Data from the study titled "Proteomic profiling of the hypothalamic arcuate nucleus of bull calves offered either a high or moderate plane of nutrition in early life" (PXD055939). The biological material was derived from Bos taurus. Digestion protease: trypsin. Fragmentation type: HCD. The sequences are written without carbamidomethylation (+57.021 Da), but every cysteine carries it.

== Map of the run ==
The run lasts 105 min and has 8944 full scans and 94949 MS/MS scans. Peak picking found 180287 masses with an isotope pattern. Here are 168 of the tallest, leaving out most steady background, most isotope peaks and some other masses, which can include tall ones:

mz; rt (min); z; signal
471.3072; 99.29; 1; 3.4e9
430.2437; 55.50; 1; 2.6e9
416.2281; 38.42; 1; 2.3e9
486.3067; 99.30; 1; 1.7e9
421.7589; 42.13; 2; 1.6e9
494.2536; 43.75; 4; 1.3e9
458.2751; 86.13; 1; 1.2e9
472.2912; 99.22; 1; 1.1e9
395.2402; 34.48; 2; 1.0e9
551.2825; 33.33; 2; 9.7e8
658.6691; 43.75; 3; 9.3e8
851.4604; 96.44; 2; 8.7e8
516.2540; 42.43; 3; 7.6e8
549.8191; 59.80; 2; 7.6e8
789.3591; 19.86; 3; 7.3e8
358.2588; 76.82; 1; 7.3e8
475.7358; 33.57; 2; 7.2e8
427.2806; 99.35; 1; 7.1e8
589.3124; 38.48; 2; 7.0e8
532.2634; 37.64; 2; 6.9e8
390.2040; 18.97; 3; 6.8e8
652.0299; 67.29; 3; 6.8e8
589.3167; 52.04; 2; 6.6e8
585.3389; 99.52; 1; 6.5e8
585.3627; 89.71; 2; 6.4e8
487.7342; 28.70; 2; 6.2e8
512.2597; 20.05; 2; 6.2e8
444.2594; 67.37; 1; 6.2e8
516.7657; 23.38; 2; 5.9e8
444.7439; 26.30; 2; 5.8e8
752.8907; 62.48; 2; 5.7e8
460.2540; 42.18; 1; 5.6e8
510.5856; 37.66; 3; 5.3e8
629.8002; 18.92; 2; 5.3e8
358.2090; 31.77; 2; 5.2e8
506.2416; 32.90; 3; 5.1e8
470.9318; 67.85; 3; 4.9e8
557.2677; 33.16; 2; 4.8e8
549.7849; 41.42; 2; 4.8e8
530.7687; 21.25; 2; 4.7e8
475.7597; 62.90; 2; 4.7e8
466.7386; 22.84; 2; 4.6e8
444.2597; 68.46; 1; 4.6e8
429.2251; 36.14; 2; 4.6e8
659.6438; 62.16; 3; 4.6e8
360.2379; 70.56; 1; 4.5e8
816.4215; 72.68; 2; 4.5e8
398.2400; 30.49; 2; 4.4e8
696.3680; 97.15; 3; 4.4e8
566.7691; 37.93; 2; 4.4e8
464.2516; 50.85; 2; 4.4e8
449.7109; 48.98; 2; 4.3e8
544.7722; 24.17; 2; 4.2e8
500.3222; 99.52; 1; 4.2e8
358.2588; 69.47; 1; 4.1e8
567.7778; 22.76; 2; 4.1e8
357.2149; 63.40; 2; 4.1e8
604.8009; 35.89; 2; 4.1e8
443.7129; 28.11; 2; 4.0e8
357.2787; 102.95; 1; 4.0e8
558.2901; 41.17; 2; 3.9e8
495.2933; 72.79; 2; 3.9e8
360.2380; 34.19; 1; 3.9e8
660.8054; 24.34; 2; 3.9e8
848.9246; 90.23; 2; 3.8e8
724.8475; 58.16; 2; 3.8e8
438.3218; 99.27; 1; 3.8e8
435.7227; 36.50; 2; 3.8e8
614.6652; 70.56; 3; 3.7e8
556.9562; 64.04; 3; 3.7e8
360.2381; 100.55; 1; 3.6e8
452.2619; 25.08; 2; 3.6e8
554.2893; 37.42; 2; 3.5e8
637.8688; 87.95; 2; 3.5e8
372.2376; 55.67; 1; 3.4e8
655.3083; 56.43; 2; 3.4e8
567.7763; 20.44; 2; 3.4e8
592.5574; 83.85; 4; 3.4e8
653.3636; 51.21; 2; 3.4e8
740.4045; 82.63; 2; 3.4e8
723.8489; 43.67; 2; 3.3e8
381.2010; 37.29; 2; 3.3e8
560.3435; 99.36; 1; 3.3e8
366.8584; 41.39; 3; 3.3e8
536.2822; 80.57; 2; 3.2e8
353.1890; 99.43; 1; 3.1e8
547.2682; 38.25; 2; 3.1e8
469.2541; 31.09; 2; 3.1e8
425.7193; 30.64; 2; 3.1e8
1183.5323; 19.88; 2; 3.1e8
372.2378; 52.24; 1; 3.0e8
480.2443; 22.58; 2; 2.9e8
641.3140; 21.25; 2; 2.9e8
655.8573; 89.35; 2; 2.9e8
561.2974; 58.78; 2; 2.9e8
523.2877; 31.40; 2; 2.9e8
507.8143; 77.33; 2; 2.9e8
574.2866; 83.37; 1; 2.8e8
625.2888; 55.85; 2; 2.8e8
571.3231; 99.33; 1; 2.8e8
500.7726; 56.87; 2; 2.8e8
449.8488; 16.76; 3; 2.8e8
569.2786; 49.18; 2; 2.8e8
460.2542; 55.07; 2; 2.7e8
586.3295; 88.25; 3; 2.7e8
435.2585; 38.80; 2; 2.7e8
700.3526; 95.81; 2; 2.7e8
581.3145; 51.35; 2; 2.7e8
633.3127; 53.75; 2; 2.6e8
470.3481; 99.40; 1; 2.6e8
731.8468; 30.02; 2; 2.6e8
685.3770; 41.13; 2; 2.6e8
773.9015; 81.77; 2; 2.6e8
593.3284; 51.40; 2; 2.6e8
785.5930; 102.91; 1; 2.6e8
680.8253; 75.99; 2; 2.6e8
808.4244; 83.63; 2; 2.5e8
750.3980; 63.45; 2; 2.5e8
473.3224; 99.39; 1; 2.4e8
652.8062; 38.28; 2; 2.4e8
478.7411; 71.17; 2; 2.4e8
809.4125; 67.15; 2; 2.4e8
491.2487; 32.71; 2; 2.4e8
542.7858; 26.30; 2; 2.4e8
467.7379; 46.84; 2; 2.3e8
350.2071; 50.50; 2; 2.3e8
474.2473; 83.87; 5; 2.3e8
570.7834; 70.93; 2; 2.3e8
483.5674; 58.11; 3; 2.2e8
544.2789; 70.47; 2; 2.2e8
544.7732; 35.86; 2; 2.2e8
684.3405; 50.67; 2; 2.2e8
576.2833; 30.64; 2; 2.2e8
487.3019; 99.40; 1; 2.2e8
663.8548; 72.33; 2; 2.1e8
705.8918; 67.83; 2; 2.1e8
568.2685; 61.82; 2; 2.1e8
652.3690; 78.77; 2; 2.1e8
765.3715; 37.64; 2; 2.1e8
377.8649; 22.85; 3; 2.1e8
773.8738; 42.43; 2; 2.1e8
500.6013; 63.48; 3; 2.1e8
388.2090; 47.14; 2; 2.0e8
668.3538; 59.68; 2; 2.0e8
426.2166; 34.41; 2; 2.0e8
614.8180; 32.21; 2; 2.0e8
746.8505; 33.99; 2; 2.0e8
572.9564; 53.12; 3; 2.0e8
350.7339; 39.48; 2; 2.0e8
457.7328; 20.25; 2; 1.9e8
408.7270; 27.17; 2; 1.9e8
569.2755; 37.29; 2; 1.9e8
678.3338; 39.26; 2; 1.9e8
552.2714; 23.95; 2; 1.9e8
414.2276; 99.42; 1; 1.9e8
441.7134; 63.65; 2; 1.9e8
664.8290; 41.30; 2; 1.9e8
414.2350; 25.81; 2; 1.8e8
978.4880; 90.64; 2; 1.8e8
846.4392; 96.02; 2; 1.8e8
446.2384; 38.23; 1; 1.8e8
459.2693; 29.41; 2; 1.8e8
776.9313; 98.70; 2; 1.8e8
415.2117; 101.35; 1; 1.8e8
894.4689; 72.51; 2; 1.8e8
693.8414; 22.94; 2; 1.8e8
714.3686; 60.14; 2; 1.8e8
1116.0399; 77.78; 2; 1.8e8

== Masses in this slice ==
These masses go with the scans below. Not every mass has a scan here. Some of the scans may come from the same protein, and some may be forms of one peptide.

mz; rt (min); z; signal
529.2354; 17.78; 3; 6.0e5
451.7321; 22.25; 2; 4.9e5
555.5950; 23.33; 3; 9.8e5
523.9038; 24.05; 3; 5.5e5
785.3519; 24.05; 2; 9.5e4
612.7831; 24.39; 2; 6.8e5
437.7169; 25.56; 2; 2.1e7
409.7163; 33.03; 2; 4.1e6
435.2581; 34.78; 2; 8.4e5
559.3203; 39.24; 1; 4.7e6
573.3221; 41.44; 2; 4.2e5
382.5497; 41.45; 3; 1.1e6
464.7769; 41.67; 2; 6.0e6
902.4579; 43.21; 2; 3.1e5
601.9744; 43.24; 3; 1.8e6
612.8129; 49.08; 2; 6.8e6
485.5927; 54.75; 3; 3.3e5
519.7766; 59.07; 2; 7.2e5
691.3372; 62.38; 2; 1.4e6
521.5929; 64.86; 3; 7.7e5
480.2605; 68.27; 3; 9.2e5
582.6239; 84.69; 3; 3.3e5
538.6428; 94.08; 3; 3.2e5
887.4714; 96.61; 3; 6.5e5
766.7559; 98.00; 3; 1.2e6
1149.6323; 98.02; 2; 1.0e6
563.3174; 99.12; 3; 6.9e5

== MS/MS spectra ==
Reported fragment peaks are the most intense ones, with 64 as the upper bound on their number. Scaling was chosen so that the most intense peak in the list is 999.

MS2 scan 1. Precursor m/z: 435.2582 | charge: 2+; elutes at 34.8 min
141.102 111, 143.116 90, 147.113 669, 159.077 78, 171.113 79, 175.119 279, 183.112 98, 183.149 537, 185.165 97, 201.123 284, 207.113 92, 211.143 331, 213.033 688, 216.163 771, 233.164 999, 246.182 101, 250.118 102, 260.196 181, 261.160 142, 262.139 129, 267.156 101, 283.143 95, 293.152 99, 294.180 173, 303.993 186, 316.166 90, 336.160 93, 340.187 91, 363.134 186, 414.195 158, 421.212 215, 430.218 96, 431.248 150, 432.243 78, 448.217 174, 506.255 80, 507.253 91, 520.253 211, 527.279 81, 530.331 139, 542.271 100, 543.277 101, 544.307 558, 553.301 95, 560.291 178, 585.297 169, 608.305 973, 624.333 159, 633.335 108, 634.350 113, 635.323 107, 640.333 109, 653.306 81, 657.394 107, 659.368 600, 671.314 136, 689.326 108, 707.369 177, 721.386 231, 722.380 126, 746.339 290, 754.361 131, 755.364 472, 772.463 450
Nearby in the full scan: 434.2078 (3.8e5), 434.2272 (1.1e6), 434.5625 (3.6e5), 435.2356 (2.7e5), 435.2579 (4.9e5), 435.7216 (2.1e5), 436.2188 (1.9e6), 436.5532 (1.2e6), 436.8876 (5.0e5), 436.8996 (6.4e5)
Plausible peptides:
1) PLEVNAVK: 98%
Fragment annotation: 147.113 -> y(1); 183.149 -> a(2); 211.143 -> b(2); 246.182 -> y(2); 340.187 -> b(3); 530.331 -> y(5); 553.301 -> b(5); 624.333 -> b(6); 659.368 -> y(6); 772.463 -> y(7)

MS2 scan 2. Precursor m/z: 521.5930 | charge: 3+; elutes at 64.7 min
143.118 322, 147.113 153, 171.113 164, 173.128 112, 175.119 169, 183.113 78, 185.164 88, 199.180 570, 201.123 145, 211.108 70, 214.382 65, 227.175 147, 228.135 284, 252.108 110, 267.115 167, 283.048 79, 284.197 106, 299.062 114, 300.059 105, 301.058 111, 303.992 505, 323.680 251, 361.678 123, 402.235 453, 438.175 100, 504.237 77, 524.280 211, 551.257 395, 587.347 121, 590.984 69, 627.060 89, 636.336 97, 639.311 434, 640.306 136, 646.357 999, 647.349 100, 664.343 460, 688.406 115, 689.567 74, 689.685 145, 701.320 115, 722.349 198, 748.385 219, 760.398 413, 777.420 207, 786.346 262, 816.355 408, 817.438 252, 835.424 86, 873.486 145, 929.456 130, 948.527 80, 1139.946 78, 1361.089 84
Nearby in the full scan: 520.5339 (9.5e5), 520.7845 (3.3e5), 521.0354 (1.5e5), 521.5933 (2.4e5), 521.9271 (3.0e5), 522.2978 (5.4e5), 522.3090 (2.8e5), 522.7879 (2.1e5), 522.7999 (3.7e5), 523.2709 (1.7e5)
Plausible peptides:
1) NHEGLLLM[+15.9949]DTTFR: 99%
Fragment annotation: 175.119 -> y(1); 252.108 -> b(2); 284.197 -> int. GLL; 438.175 -> b(4); 524.280 -> y(4); 551.257 -> b(5); 639.311 -> y(5); 664.343 -> b(6); 722.349 -> y(6)-CH4SO; 760.398 -> b(7)-NH3; 777.420 -> b(7); 786.346 -> y(6)

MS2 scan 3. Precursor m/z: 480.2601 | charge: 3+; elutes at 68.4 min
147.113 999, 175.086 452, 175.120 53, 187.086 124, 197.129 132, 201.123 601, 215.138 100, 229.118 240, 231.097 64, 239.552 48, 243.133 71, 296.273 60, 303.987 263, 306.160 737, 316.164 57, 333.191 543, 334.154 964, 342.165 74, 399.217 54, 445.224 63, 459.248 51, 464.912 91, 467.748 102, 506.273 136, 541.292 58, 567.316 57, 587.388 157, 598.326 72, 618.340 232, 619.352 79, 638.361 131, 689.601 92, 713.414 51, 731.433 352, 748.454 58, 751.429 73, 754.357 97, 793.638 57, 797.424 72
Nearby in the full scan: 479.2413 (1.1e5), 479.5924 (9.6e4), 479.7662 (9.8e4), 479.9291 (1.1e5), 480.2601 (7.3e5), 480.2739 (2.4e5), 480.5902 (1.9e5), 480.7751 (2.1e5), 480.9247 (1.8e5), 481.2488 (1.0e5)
Plausible peptides: none found

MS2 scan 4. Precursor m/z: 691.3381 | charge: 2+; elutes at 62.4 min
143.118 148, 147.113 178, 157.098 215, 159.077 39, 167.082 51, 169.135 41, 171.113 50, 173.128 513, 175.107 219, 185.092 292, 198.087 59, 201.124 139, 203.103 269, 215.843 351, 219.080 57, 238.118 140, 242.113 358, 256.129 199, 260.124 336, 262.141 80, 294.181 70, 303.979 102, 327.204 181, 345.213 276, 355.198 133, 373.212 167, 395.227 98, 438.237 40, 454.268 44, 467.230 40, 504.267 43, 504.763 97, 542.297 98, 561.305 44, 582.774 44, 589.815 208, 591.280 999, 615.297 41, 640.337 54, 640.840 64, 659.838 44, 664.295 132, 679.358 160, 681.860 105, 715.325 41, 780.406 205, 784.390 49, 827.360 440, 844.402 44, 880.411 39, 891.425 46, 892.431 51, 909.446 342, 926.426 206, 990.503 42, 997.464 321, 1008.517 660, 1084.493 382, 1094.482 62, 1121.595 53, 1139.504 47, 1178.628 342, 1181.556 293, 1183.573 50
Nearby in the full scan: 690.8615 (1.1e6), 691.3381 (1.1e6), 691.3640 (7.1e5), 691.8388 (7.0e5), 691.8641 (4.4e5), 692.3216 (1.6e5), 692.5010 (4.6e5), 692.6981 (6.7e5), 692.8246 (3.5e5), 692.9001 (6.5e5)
Plausible peptides:
1) SLPSAVYCIEDK: 99%
Fragment annotation: 147.113 -> y(1); 173.128 -> a(2); 201.124 -> b(2); 238.118 -> int. PSA-H2O; 256.129 -> int. PSA; 262.141 -> y(2); 355.198 -> int. PSAV; 438.237 -> b(5)-H2O; 504.267 -> y(4); 582.774 -> y(10)-NH3²⁺; 591.280 -> y(10)²⁺; 664.295 -> y(5); 827.360 -> y(6); 926.426 -> y(7); 997.464 -> y(8); 1084.493 -> y(9); 1181.556 -> y(10)

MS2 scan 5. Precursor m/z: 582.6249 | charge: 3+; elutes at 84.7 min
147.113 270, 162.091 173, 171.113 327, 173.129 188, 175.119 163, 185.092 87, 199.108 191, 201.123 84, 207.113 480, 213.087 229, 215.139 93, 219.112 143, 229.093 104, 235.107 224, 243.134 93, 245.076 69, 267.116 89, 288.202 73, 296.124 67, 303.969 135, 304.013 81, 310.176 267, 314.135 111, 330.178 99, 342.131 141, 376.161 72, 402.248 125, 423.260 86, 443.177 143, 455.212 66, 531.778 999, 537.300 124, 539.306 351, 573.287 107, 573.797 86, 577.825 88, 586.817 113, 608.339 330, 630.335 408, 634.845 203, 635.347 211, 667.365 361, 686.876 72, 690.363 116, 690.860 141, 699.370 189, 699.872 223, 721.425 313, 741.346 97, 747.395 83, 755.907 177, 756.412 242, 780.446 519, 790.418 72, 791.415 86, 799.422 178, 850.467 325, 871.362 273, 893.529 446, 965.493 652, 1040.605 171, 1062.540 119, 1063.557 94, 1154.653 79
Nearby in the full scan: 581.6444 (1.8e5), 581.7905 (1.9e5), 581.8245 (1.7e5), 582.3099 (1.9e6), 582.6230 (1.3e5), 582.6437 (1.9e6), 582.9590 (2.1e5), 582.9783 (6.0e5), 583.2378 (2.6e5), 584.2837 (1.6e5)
Plausible peptides:
1) EDEISLEDLIERER: 90%
Fragment annotation: 175.119 -> y(1); 245.076 -> b(2); 586.817 -> y(9)²⁺; 630.335 -> y(10)²⁺; 686.876 -> y(11)²⁺

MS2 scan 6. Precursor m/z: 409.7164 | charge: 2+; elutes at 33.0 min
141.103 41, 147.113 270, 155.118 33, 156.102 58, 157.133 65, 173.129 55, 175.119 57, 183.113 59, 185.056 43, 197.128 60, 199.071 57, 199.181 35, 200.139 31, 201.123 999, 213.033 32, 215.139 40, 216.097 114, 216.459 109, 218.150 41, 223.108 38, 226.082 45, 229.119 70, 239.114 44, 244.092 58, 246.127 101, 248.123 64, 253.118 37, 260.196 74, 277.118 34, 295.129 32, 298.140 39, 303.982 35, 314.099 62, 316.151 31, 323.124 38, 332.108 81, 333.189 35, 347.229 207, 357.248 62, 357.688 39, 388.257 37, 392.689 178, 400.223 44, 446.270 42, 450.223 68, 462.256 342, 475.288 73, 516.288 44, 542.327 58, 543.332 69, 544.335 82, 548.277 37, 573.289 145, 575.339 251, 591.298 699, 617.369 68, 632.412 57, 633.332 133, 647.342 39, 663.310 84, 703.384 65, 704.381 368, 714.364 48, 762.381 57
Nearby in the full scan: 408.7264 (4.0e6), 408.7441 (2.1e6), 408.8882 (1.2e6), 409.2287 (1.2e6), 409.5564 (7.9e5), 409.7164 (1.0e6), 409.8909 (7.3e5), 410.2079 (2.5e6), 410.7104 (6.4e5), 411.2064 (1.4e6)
Plausible peptides:
1) NELDSLK: 99%
Fragment annotation: 147.113 -> y(1); 216.097 -> a(2); 226.082 -> b(2)-H2O; 244.092 -> b(2); 260.196 -> y(2); 298.140 -> int. LDS-H2O; 316.151 -> int. LDS; 347.229 -> y(3); 462.256 -> y(4); 575.339 -> y(5); 704.381 -> y(6)

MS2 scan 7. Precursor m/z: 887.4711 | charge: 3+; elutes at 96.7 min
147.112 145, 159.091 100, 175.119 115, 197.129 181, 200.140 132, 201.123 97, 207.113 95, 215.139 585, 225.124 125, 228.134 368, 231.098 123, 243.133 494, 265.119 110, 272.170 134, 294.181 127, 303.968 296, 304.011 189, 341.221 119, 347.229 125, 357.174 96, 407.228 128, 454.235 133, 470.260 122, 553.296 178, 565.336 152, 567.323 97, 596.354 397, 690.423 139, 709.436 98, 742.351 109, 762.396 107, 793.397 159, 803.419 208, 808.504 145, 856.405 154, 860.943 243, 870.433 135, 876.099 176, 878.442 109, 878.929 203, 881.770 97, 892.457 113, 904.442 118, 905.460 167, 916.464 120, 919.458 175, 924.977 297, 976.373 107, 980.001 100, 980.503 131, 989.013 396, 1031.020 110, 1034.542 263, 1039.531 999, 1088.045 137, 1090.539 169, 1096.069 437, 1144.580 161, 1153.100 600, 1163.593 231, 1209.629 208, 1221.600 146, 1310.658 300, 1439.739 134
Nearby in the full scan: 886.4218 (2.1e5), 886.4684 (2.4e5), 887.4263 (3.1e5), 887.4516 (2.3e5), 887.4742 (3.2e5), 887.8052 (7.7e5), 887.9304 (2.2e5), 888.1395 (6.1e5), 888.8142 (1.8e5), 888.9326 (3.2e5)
Plausible peptides:
1) ELLNLTQQDYVNRIEELNQSLK: 99%
Fragment annotation: 147.112 -> y(1); 200.140 -> int. LN-CO; 201.123 -> int. SL; 215.139 -> a(2); 225.124 -> b(2)-H2O; 228.134 -> int. LN; 243.133 -> b(2); 347.229 -> y(3); 357.174 -> int. ELN; 407.228 -> y(7)-H2O²⁺; 470.260 -> b(4); 565.336 -> b(5)-H2O; 803.419 -> y(13)²⁺; 860.943 -> y(14)²⁺; 916.464 -> y(15)-NH3²⁺; 924.977 -> y(15)²⁺; 980.001 -> b(16)²⁺; 980.503 -> y(16)-NH3²⁺; 989.013 -> y(16)²⁺; 1031.020 -> y(17)-NH3²⁺; 1039.531 -> y(17)²⁺; 1096.069 -> y(18)²⁺; 1144.580 -> y(19)-NH3²⁺; 1153.100 -> y(19)²⁺; 1209.629 -> y(20)²⁺

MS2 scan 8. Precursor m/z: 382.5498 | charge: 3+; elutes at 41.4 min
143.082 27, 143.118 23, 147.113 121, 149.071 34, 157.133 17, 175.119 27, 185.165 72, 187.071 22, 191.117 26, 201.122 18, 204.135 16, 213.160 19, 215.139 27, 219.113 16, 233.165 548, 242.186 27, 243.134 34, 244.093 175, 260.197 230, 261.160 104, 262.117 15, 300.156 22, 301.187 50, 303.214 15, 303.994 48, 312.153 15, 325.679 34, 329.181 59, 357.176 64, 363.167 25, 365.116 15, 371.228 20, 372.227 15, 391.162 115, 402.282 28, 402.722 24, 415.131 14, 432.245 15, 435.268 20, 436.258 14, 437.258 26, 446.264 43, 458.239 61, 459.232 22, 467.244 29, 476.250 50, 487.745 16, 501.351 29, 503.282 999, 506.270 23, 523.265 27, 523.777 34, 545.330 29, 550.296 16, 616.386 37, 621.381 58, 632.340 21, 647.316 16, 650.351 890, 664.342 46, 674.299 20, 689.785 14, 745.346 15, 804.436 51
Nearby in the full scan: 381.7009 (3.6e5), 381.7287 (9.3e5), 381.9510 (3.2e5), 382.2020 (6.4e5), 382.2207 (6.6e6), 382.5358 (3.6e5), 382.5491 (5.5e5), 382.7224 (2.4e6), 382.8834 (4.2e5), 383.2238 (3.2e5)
Plausible peptides:
1) VLEGMDVVRK: 90%
Fragment annotation: 147.113 -> y(1); 185.165 -> a(2); 213.160 -> b(2); 303.214 -> y(2); 402.282 -> y(3); 402.722 -> y(7)²⁺; 458.239 -> y(8)-H2O²⁺; 467.244 -> y(8)²⁺; 501.351 -> y(4); 804.436 -> y(7)

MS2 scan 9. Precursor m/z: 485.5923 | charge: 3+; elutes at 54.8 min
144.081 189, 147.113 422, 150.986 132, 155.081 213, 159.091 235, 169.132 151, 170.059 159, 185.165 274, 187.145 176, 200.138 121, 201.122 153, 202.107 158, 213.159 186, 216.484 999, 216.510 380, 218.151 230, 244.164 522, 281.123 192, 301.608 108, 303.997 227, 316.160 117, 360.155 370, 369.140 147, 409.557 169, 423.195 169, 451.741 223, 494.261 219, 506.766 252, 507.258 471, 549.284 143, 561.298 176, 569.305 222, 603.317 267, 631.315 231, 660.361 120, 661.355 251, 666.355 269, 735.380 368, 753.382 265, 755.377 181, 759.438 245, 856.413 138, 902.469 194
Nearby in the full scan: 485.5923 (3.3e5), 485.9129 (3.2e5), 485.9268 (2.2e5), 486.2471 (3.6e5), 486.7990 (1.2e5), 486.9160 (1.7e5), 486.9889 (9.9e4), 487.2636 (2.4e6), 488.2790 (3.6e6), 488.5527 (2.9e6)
Plausible peptides:
1) SRPIDPSVPFDPK: 85%
Fragment annotation: 147.113 -> y(1); 244.164 -> y(2); 360.155 -> int. PFD; 549.284 -> y(10)-NH3²⁺; 569.305 -> b(5); 603.317 -> y(5); 666.355 -> b(6); 735.380 -> b(7)-H2O; 753.382 -> b(7)

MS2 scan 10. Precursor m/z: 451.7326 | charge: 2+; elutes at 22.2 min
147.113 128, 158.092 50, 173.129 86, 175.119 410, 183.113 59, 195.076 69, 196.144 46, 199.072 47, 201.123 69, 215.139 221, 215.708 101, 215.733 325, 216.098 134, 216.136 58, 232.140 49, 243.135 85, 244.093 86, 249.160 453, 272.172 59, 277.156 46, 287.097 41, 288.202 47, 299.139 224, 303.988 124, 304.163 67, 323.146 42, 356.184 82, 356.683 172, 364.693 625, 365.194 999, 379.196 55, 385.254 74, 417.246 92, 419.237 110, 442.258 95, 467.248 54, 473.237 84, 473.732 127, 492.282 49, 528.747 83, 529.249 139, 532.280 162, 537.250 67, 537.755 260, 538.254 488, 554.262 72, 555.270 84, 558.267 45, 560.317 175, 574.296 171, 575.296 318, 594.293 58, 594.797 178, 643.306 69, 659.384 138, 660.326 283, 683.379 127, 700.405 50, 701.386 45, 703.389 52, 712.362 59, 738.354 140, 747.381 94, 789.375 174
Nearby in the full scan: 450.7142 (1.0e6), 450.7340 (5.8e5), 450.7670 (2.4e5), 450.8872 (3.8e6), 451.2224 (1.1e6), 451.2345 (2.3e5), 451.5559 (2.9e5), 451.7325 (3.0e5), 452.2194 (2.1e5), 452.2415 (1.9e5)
Plausible peptides:
1) LEQDIER: 85%
2) LEQEVER: 10%
The fragments do not clearly separate these candidates.
Fragment annotation (first sequence): 158.092 -> y(1)-NH3; 175.119 -> y(1); 215.139 -> a(2); 243.135 -> b(2); 304.163 -> y(2); 417.246 -> y(3); 532.280 -> y(4); 643.306 -> y(5)-NH3; 660.326 -> y(5); 789.375 -> y(6)

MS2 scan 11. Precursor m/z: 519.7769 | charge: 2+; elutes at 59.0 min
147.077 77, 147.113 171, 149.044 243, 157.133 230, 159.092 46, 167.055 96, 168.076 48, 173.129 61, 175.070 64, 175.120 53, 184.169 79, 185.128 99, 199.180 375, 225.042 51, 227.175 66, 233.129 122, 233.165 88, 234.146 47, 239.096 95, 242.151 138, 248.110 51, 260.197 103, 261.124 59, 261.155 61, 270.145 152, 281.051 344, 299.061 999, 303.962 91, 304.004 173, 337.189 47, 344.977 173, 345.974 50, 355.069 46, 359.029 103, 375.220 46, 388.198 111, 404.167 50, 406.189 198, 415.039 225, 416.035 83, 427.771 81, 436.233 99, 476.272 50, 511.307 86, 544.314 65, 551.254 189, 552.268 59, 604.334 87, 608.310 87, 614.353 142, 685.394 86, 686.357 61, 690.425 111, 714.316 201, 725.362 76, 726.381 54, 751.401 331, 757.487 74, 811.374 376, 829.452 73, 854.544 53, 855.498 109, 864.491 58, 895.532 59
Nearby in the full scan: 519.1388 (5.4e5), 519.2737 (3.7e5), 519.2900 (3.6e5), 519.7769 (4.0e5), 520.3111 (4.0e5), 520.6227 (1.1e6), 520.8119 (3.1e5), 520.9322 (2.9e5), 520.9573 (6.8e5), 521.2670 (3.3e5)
Plausible peptides:
1) SSLFQTDLK: 90%
Fragment annotation: 147.077 -> a(2); 147.113 -> y(1); 175.070 -> b(2); 260.197 -> y(2); 270.145 -> b(3)-H2O; 375.220 -> y(3); 476.272 -> y(4); 604.334 -> y(5); 751.401 -> y(6); 864.491 -> y(7)

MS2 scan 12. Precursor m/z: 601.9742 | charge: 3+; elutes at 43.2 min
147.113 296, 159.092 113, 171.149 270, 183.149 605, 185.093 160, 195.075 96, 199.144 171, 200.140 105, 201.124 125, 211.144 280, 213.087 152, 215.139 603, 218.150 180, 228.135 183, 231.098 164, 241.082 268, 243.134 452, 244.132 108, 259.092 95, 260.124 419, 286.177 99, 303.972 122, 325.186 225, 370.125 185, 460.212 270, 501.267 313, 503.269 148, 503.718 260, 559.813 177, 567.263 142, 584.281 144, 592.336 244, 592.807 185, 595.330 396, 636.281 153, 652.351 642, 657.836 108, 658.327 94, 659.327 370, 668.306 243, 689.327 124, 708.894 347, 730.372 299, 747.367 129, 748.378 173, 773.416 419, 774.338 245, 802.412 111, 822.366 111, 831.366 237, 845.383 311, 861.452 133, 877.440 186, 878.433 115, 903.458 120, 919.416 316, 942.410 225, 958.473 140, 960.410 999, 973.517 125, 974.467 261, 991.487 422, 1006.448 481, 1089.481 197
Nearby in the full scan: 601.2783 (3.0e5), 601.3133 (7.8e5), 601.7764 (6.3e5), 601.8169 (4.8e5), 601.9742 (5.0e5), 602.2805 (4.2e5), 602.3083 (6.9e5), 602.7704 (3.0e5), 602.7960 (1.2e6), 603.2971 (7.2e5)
Plausible peptides:
1) EEELNAIRTENSSLAK: 99%
Fragment annotation: 147.113 -> y(1); 200.140 -> y(2)-H2O; 201.124 -> y(2)-NH3; 218.150 -> y(2); 231.098 -> a(2); 241.082 -> b(2)-H2O; 259.092 -> b(2); 370.125 -> b(3)-H2O; 503.269 -> y(9)²⁺; 559.813 -> y(10)²⁺; 584.281 -> b(10)-H2O²⁺; 595.330 -> y(11)²⁺; 652.351 -> y(12)²⁺; 708.894 -> y(13)²⁺; 730.372 -> y(7)-H2O; 748.378 -> y(7); 773.416 -> y(14)²⁺
Likely also present: VVSPWSSEDAK (2+, m/z 602.80): 199.144 -> b(2); 286.177 -> b(3); 636.281 -> y(6); 822.366 -> y(7); 919.416 -> y(8); 1006.448 -> y(9)

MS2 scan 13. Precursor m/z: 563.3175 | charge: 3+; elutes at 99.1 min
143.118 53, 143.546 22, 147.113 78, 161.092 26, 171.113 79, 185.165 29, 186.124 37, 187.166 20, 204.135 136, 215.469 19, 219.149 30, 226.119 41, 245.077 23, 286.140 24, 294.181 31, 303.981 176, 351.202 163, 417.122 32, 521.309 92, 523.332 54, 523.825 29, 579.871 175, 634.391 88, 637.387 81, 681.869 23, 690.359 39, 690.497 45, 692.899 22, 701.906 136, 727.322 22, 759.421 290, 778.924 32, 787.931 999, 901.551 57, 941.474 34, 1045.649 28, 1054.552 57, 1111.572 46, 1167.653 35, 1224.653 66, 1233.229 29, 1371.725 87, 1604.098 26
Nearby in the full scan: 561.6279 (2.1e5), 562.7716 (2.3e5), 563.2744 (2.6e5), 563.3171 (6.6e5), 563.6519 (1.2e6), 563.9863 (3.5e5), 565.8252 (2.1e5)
Plausible peptides:
1) IGDEDIGRVVIGLFGK: 99%
Fragment annotation: 143.118 -> a(2); 147.113 -> y(1); 171.113 -> b(2); 186.124 -> y(2)-H2O; 204.135 -> y(2); 245.077 -> int. DE; 286.140 -> b(3); 351.202 -> y(3); 417.122 -> int. GDED; 521.309 -> y(5); 523.332 -> y(10)²⁺; 579.871 -> y(11)²⁺; 634.391 -> y(6); 637.387 -> y(12)²⁺; 692.899 -> y(13)-H2O²⁺; 701.906 -> y(13)²⁺; 759.421 -> y(14)²⁺; 778.924 -> y(15)-H2O²⁺; 787.931 -> y(15)²⁺; 1045.649 -> y(10); 1054.552 -> b(10); 1224.653 -> b(12)

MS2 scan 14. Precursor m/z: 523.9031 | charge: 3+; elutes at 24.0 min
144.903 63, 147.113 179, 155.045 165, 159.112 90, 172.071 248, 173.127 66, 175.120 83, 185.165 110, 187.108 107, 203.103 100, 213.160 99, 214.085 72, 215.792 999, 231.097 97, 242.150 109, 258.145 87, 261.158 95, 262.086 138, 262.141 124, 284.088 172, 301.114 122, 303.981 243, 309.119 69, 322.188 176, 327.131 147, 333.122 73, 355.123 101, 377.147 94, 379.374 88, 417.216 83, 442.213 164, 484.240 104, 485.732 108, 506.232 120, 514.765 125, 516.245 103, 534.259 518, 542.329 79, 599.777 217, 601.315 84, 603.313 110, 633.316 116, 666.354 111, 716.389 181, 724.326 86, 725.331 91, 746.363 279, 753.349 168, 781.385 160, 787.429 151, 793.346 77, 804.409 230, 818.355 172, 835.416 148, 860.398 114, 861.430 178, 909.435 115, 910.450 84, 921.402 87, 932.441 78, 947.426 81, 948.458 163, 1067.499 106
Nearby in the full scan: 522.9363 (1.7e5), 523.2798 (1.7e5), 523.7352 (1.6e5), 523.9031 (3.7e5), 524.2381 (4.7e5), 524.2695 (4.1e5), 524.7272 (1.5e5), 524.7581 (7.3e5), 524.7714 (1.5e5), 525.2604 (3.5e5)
Plausible peptides:
1) GNEAMPSHDLNEQK: 99%
Fragment annotation: 147.113 -> y(1); 155.045 -> b(2)-NH3; 172.071 -> b(2); 258.145 -> y(2)-NH3; 284.088 -> b(3)-NH3; 301.114 -> b(3); 355.123 -> b(4)-NH3; 442.213 -> y(7)²⁺; 485.732 -> y(8)²⁺; 534.259 -> y(9)²⁺; 599.777 -> y(10)²⁺; 746.363 -> y(6); 1067.499 -> y(9)

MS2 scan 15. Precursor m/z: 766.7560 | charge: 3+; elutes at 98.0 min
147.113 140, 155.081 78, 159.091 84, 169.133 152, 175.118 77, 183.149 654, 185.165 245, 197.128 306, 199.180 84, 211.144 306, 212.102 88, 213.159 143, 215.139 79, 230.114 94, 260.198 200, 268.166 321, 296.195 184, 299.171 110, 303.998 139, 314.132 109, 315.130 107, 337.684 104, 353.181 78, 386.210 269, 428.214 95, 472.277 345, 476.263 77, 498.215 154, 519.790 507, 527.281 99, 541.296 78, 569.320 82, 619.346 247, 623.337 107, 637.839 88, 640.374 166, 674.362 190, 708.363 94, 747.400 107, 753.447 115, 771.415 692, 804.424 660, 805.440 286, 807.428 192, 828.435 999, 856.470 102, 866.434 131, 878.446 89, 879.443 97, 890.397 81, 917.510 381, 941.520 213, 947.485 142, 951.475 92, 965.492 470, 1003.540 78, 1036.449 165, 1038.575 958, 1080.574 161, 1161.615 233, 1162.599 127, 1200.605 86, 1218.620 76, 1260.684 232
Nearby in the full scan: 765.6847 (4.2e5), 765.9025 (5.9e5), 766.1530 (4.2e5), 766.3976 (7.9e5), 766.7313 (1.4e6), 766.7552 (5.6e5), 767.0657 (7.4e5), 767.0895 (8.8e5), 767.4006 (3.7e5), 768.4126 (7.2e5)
Plausible peptides:
1) ASPSPTDPIVPVVPIGPPPTGFR: 90%
Fragment annotation: 175.118 -> y(1); 268.166 -> int. PIG; 296.195 -> int. VPV; 314.132 -> int. PTD; 337.684 -> y(6)²⁺; 353.181 -> int. PPTG; 386.210 -> y(7)²⁺; 519.790 -> y(10)²⁺; 569.320 -> y(11)²⁺; 623.337 -> int. PTDPIV; 674.362 -> y(6); 771.415 -> y(7); 828.435 -> y(8); 941.520 -> y(9); 947.485 -> b(10)-H2O; 965.492 -> b(10); 1038.575 -> y(10); 1161.615 -> b(12); 1260.684 -> b(13)

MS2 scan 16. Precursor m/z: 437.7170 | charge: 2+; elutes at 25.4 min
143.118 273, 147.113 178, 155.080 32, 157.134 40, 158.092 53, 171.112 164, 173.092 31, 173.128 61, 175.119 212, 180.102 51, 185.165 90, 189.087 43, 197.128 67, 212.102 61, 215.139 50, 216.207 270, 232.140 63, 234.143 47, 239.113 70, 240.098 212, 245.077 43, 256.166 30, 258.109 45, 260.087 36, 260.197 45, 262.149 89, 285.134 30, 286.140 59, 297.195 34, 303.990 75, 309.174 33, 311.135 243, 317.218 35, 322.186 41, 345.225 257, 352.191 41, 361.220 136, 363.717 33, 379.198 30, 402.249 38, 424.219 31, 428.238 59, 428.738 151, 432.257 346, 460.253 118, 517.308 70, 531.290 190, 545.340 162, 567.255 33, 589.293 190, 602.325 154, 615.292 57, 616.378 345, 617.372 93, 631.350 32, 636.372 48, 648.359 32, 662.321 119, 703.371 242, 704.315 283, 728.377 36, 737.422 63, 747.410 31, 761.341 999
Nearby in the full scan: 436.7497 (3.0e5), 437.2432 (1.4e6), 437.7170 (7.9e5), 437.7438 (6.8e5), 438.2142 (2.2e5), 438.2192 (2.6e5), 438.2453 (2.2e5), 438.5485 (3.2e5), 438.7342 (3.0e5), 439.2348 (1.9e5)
Against scan 13, the neutral mass is about 813.51 Da lighter. Recurring here: scan 13's b(2) and b(3). Shifted by that mass: that scan's y(10) to 232.140 (y(2) here).
Plausible peptides:
1) IGDEDIGR: 99%
Fragment annotation: 143.118 -> a(2); 158.092 -> y(1)-NH3; 171.112 -> b(2); 175.119 -> y(1); 232.140 -> y(2); 286.140 -> b(3); 345.225 -> y(3); 460.253 -> y(4); 589.293 -> y(5); 704.315 -> y(6); 761.341 -> y(7)
Likely also present: EQALAVSR (2+, m/z 437.24): 258.109 -> b(2); 262.149 -> y(2); 361.220 -> y(3); 432.257 -> y(4); 545.340 -> y(5); 616.378 -> y(6)

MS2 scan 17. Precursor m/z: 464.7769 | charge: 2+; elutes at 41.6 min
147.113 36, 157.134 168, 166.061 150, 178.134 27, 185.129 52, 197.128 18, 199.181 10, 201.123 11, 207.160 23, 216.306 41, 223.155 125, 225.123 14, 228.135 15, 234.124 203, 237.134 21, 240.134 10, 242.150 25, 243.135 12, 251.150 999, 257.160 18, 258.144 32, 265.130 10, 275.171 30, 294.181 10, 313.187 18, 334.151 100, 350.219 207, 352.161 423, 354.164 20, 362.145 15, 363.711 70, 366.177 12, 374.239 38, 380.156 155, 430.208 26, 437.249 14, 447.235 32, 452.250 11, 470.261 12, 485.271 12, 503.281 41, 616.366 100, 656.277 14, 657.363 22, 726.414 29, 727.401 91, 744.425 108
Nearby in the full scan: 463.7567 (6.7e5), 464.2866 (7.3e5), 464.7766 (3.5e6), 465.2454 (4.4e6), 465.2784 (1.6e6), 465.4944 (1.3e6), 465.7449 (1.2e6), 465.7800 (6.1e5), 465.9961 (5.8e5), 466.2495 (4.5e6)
Plausible peptides:
1) ALQLEVQK: 99%
Fragment annotation: 147.113 -> y(1); 157.134 -> a(2); 185.129 -> b(2); 257.160 -> y(2)-H2O; 258.144 -> y(2)-NH3; 275.171 -> y(2); 313.187 -> b(3); 363.711 -> y(6)-H2O²⁺; 374.239 -> y(3); 470.261 -> int. QLEV; 485.271 -> y(4)-H2O; 503.281 -> y(4); 616.366 -> y(5); 726.414 -> y(6)-H2O; 727.401 -> y(6)-NH3; 744.425 -> y(6)

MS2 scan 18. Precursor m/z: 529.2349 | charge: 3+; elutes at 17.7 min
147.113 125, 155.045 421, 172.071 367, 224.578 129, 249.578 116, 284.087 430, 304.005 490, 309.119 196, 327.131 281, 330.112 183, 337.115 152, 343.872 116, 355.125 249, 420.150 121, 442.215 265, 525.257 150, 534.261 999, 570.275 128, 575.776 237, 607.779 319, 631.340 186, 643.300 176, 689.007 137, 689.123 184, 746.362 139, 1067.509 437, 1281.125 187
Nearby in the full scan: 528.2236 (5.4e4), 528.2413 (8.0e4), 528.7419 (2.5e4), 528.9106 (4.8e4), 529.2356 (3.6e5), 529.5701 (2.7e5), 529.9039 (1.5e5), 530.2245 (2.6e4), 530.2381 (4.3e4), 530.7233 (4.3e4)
Relative to scan 14, the neutral mass is about 16.00 Da heavier. Recurring here: scan 14's b(2), y(1), y(6), y(7)²⁺, y(9) and y(9)²⁺. Moved by the same mass, divided by the ion's charge: that scan's y(10)²⁺ to 607.779.
Plausible peptides:
1) GNEAM[+15.9949]PSHDLNEQK: 99%
Fragment annotation: 147.113 -> y(1); 155.045 -> b(2)-NH3; 172.071 -> b(2); 284.087 -> b(3)-NH3; 355.125 -> b(4)-NH3; 442.215 -> y(7)²⁺; 525.257 -> y(9)-H2O²⁺; 534.261 -> y(9)²⁺; 575.776 -> y(10)-CH4SO²⁺; 607.779 -> y(10)²⁺; 631.340 -> y(5); 643.300 -> y(11)²⁺; 746.362 -> y(6); 1067.509 -> y(9)

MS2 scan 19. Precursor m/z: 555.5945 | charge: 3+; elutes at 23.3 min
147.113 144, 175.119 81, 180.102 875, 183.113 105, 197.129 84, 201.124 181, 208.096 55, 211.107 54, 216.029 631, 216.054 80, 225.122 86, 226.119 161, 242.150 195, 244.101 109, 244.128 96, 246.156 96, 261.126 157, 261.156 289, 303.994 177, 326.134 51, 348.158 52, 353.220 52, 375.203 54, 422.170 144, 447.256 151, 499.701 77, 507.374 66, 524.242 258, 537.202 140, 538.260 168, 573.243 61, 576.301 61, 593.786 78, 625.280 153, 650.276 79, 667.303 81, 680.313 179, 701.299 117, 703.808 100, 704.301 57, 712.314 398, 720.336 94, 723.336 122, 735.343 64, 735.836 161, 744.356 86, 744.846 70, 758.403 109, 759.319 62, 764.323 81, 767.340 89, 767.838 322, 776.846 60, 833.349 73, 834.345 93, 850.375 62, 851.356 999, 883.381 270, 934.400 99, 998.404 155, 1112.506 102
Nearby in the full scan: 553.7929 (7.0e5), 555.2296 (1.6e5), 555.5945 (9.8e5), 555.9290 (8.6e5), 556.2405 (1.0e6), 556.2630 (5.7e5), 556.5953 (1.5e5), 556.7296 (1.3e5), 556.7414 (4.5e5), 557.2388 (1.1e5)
Plausible peptides:
1) IQSSHNFQM[+15.9949]ESVNK: 99%
Fragment annotation: 147.113 -> y(1); 225.122 -> b(2)-NH3; 242.150 -> b(2); 244.128 -> y(2)-NH3; 261.156 -> y(2); 447.256 -> y(4); 576.301 -> y(5); 625.280 -> y(10)²⁺; 703.808 -> y(12)-NH3²⁺; 712.314 -> y(12)²⁺; 723.336 -> y(6); 767.340 -> y(13)-H2O²⁺; 767.838 -> y(13)-NH3²⁺; 1112.506 -> y(9)

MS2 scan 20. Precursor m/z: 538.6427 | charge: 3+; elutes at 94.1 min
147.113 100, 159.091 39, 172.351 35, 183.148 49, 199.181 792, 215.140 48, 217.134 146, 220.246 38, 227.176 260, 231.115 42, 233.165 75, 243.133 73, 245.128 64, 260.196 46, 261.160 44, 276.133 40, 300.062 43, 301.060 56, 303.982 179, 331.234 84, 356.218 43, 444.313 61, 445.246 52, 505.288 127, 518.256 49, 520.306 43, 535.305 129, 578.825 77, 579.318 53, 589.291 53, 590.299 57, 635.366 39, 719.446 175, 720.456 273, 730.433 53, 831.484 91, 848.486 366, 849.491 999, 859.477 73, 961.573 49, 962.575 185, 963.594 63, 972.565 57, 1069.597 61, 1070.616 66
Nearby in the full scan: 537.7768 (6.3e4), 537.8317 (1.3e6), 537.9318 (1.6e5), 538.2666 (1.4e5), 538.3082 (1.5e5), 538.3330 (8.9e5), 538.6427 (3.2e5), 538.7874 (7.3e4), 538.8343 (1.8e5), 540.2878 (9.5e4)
Plausible peptides:
1) VPFLSPLEGHIYLK with an M+1 precursor: 90%
Fragment annotation: 147.113 -> y(1); 260.196 -> y(2); 505.288 -> y(13)³⁺; 535.305 -> y(9)²⁺; 578.825 -> y(10)²⁺; 635.366 -> y(11)²⁺; 730.433 -> y(6); 859.477 -> y(7); 972.565 -> y(8); 1069.597 -> y(9)

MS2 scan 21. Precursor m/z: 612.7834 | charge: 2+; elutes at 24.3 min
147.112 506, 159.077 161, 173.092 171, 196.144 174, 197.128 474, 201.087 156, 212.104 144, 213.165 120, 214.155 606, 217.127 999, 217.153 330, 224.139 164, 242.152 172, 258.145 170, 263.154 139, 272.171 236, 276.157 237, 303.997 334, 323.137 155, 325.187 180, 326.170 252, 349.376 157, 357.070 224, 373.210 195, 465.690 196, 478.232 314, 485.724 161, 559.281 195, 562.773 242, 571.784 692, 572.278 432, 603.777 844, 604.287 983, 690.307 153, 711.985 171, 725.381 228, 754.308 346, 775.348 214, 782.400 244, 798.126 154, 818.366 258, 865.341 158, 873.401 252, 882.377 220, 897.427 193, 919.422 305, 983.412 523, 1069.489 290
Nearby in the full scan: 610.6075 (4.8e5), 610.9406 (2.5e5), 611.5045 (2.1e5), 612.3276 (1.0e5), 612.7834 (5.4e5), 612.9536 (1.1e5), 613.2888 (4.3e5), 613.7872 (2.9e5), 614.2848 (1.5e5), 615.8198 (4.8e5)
Plausible peptides:
1) QLTQEM[+15.9949]MAEK: 95%
Fragment annotation: 147.112 -> y(1); 214.155 -> a(2); 224.139 -> b(2)-H2O; 242.152 -> b(2); 258.145 -> y(2)-H2O; 276.157 -> y(2); 325.187 -> b(3)-H2O; 326.170 -> b(3)-NH3; 478.232 -> y(4); 603.777 -> precursor-H2O²⁺; 690.307 -> y(6)-CH4SO; 754.308 -> y(6); 818.366 -> y(7)-CH4SO; 865.341 -> y(7)-NH3; 882.377 -> y(7); 919.422 -> y(8)-CH4SO; 983.412 -> y(8)

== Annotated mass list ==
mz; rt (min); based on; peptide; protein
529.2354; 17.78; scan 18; GNEAM[+15.9949]PSHDLNEQK; GOLM1
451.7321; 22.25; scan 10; LEQDIER; ZC3H15
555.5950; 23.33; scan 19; IQSSHNFQM[+15.9949]ESVNK; GOLM1
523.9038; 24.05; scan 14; GNEAMPSHDLNEQK; GOLM1
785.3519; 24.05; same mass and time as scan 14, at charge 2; GNEAMPSHDLNEQK; GOLM1
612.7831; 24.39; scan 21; QLTQEM[+15.9949]MAEK; KTN1
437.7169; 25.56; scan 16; IGDEDIGR; PPIB
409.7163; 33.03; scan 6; NELDSLK; KTN1
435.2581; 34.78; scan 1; PLEVNAVK; SART1
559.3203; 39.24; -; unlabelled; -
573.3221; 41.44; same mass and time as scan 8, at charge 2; VLEGMDVVRK; PPIB
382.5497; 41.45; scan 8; VLEGMDVVRK; PPIB
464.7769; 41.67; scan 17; ALQLEVQK; KTN1
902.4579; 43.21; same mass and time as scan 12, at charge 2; EEELNAIRTENSSLAK; KTN1
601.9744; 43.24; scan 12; EEELNAIRTENSSLAK; KTN1
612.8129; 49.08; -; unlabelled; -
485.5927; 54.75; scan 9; SRPIDPSVPFDPK; FDXR
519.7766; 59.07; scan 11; SSLFQTDLK; KIDINS220
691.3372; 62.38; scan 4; SLPSAVYCIEDK; SART1
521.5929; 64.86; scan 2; NHEGLLLM[+15.9949]DTTFR; PC
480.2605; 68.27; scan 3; unlabelled; -
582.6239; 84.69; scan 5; EDEISLEDLIERER; ZC3H15
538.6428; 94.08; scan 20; VPFLSPLEGHIYLK with an M+1 precursor; ANLN
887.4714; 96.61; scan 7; ELLNLTQQDYVNRIEELNQSLK; VPS35L
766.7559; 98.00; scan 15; ASPSPTDPIVPVVPIGPPPTGFR; PC
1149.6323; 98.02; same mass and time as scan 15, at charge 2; ASPSPTDPIVPVVPIGPPPTGFR; PC
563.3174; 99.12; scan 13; IGDEDIGRVVIGLFGK; PPIB

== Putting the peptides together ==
- Scans 1 and 4: 2 peptides of Spliceosome associated factor 1, recruiter of U4/U6.U5 tri-snRNP (SART1, F1MZ21). These scans cover residues 134-141 and 669-680 of its 802 residues.
- Scans 2 and 15: 2 peptides of Pyruvate carboxylase, mitochondrial (PC, Q29RK2). These scans cover residues 520-542 and 559-571 of its 1178 residues.
- Scans 5 and 10: 2 peptides of Zinc finger CCCH domain-containing protein 15 (ZC3H15, Q1RMM1). These scans cover residues 227-240 and 270-276 of its 426 residues.
- Scans 6, 12, 17 and 21: 4 peptides of Kinectin 1 (KTN1, A0AAA9SFW6). These scans cover residues 357-366, 709-716, 762-777 and 1013-1019 of its 1357 residues.
- Scans 8, 13 and 16: 3 peptides of Peptidyl-prolyl cis-trans isomerase B (PPIB, P80311). These scans cover residues 52-67 and 172-181 of its 216 residues.
- Scans 14, 18 and 19: 2 peptides of Golgi membrane protein 1 (GOLM1, A0AAA9SKW7). These scans cover residues 154-167 and 251-264 of its 475 residues.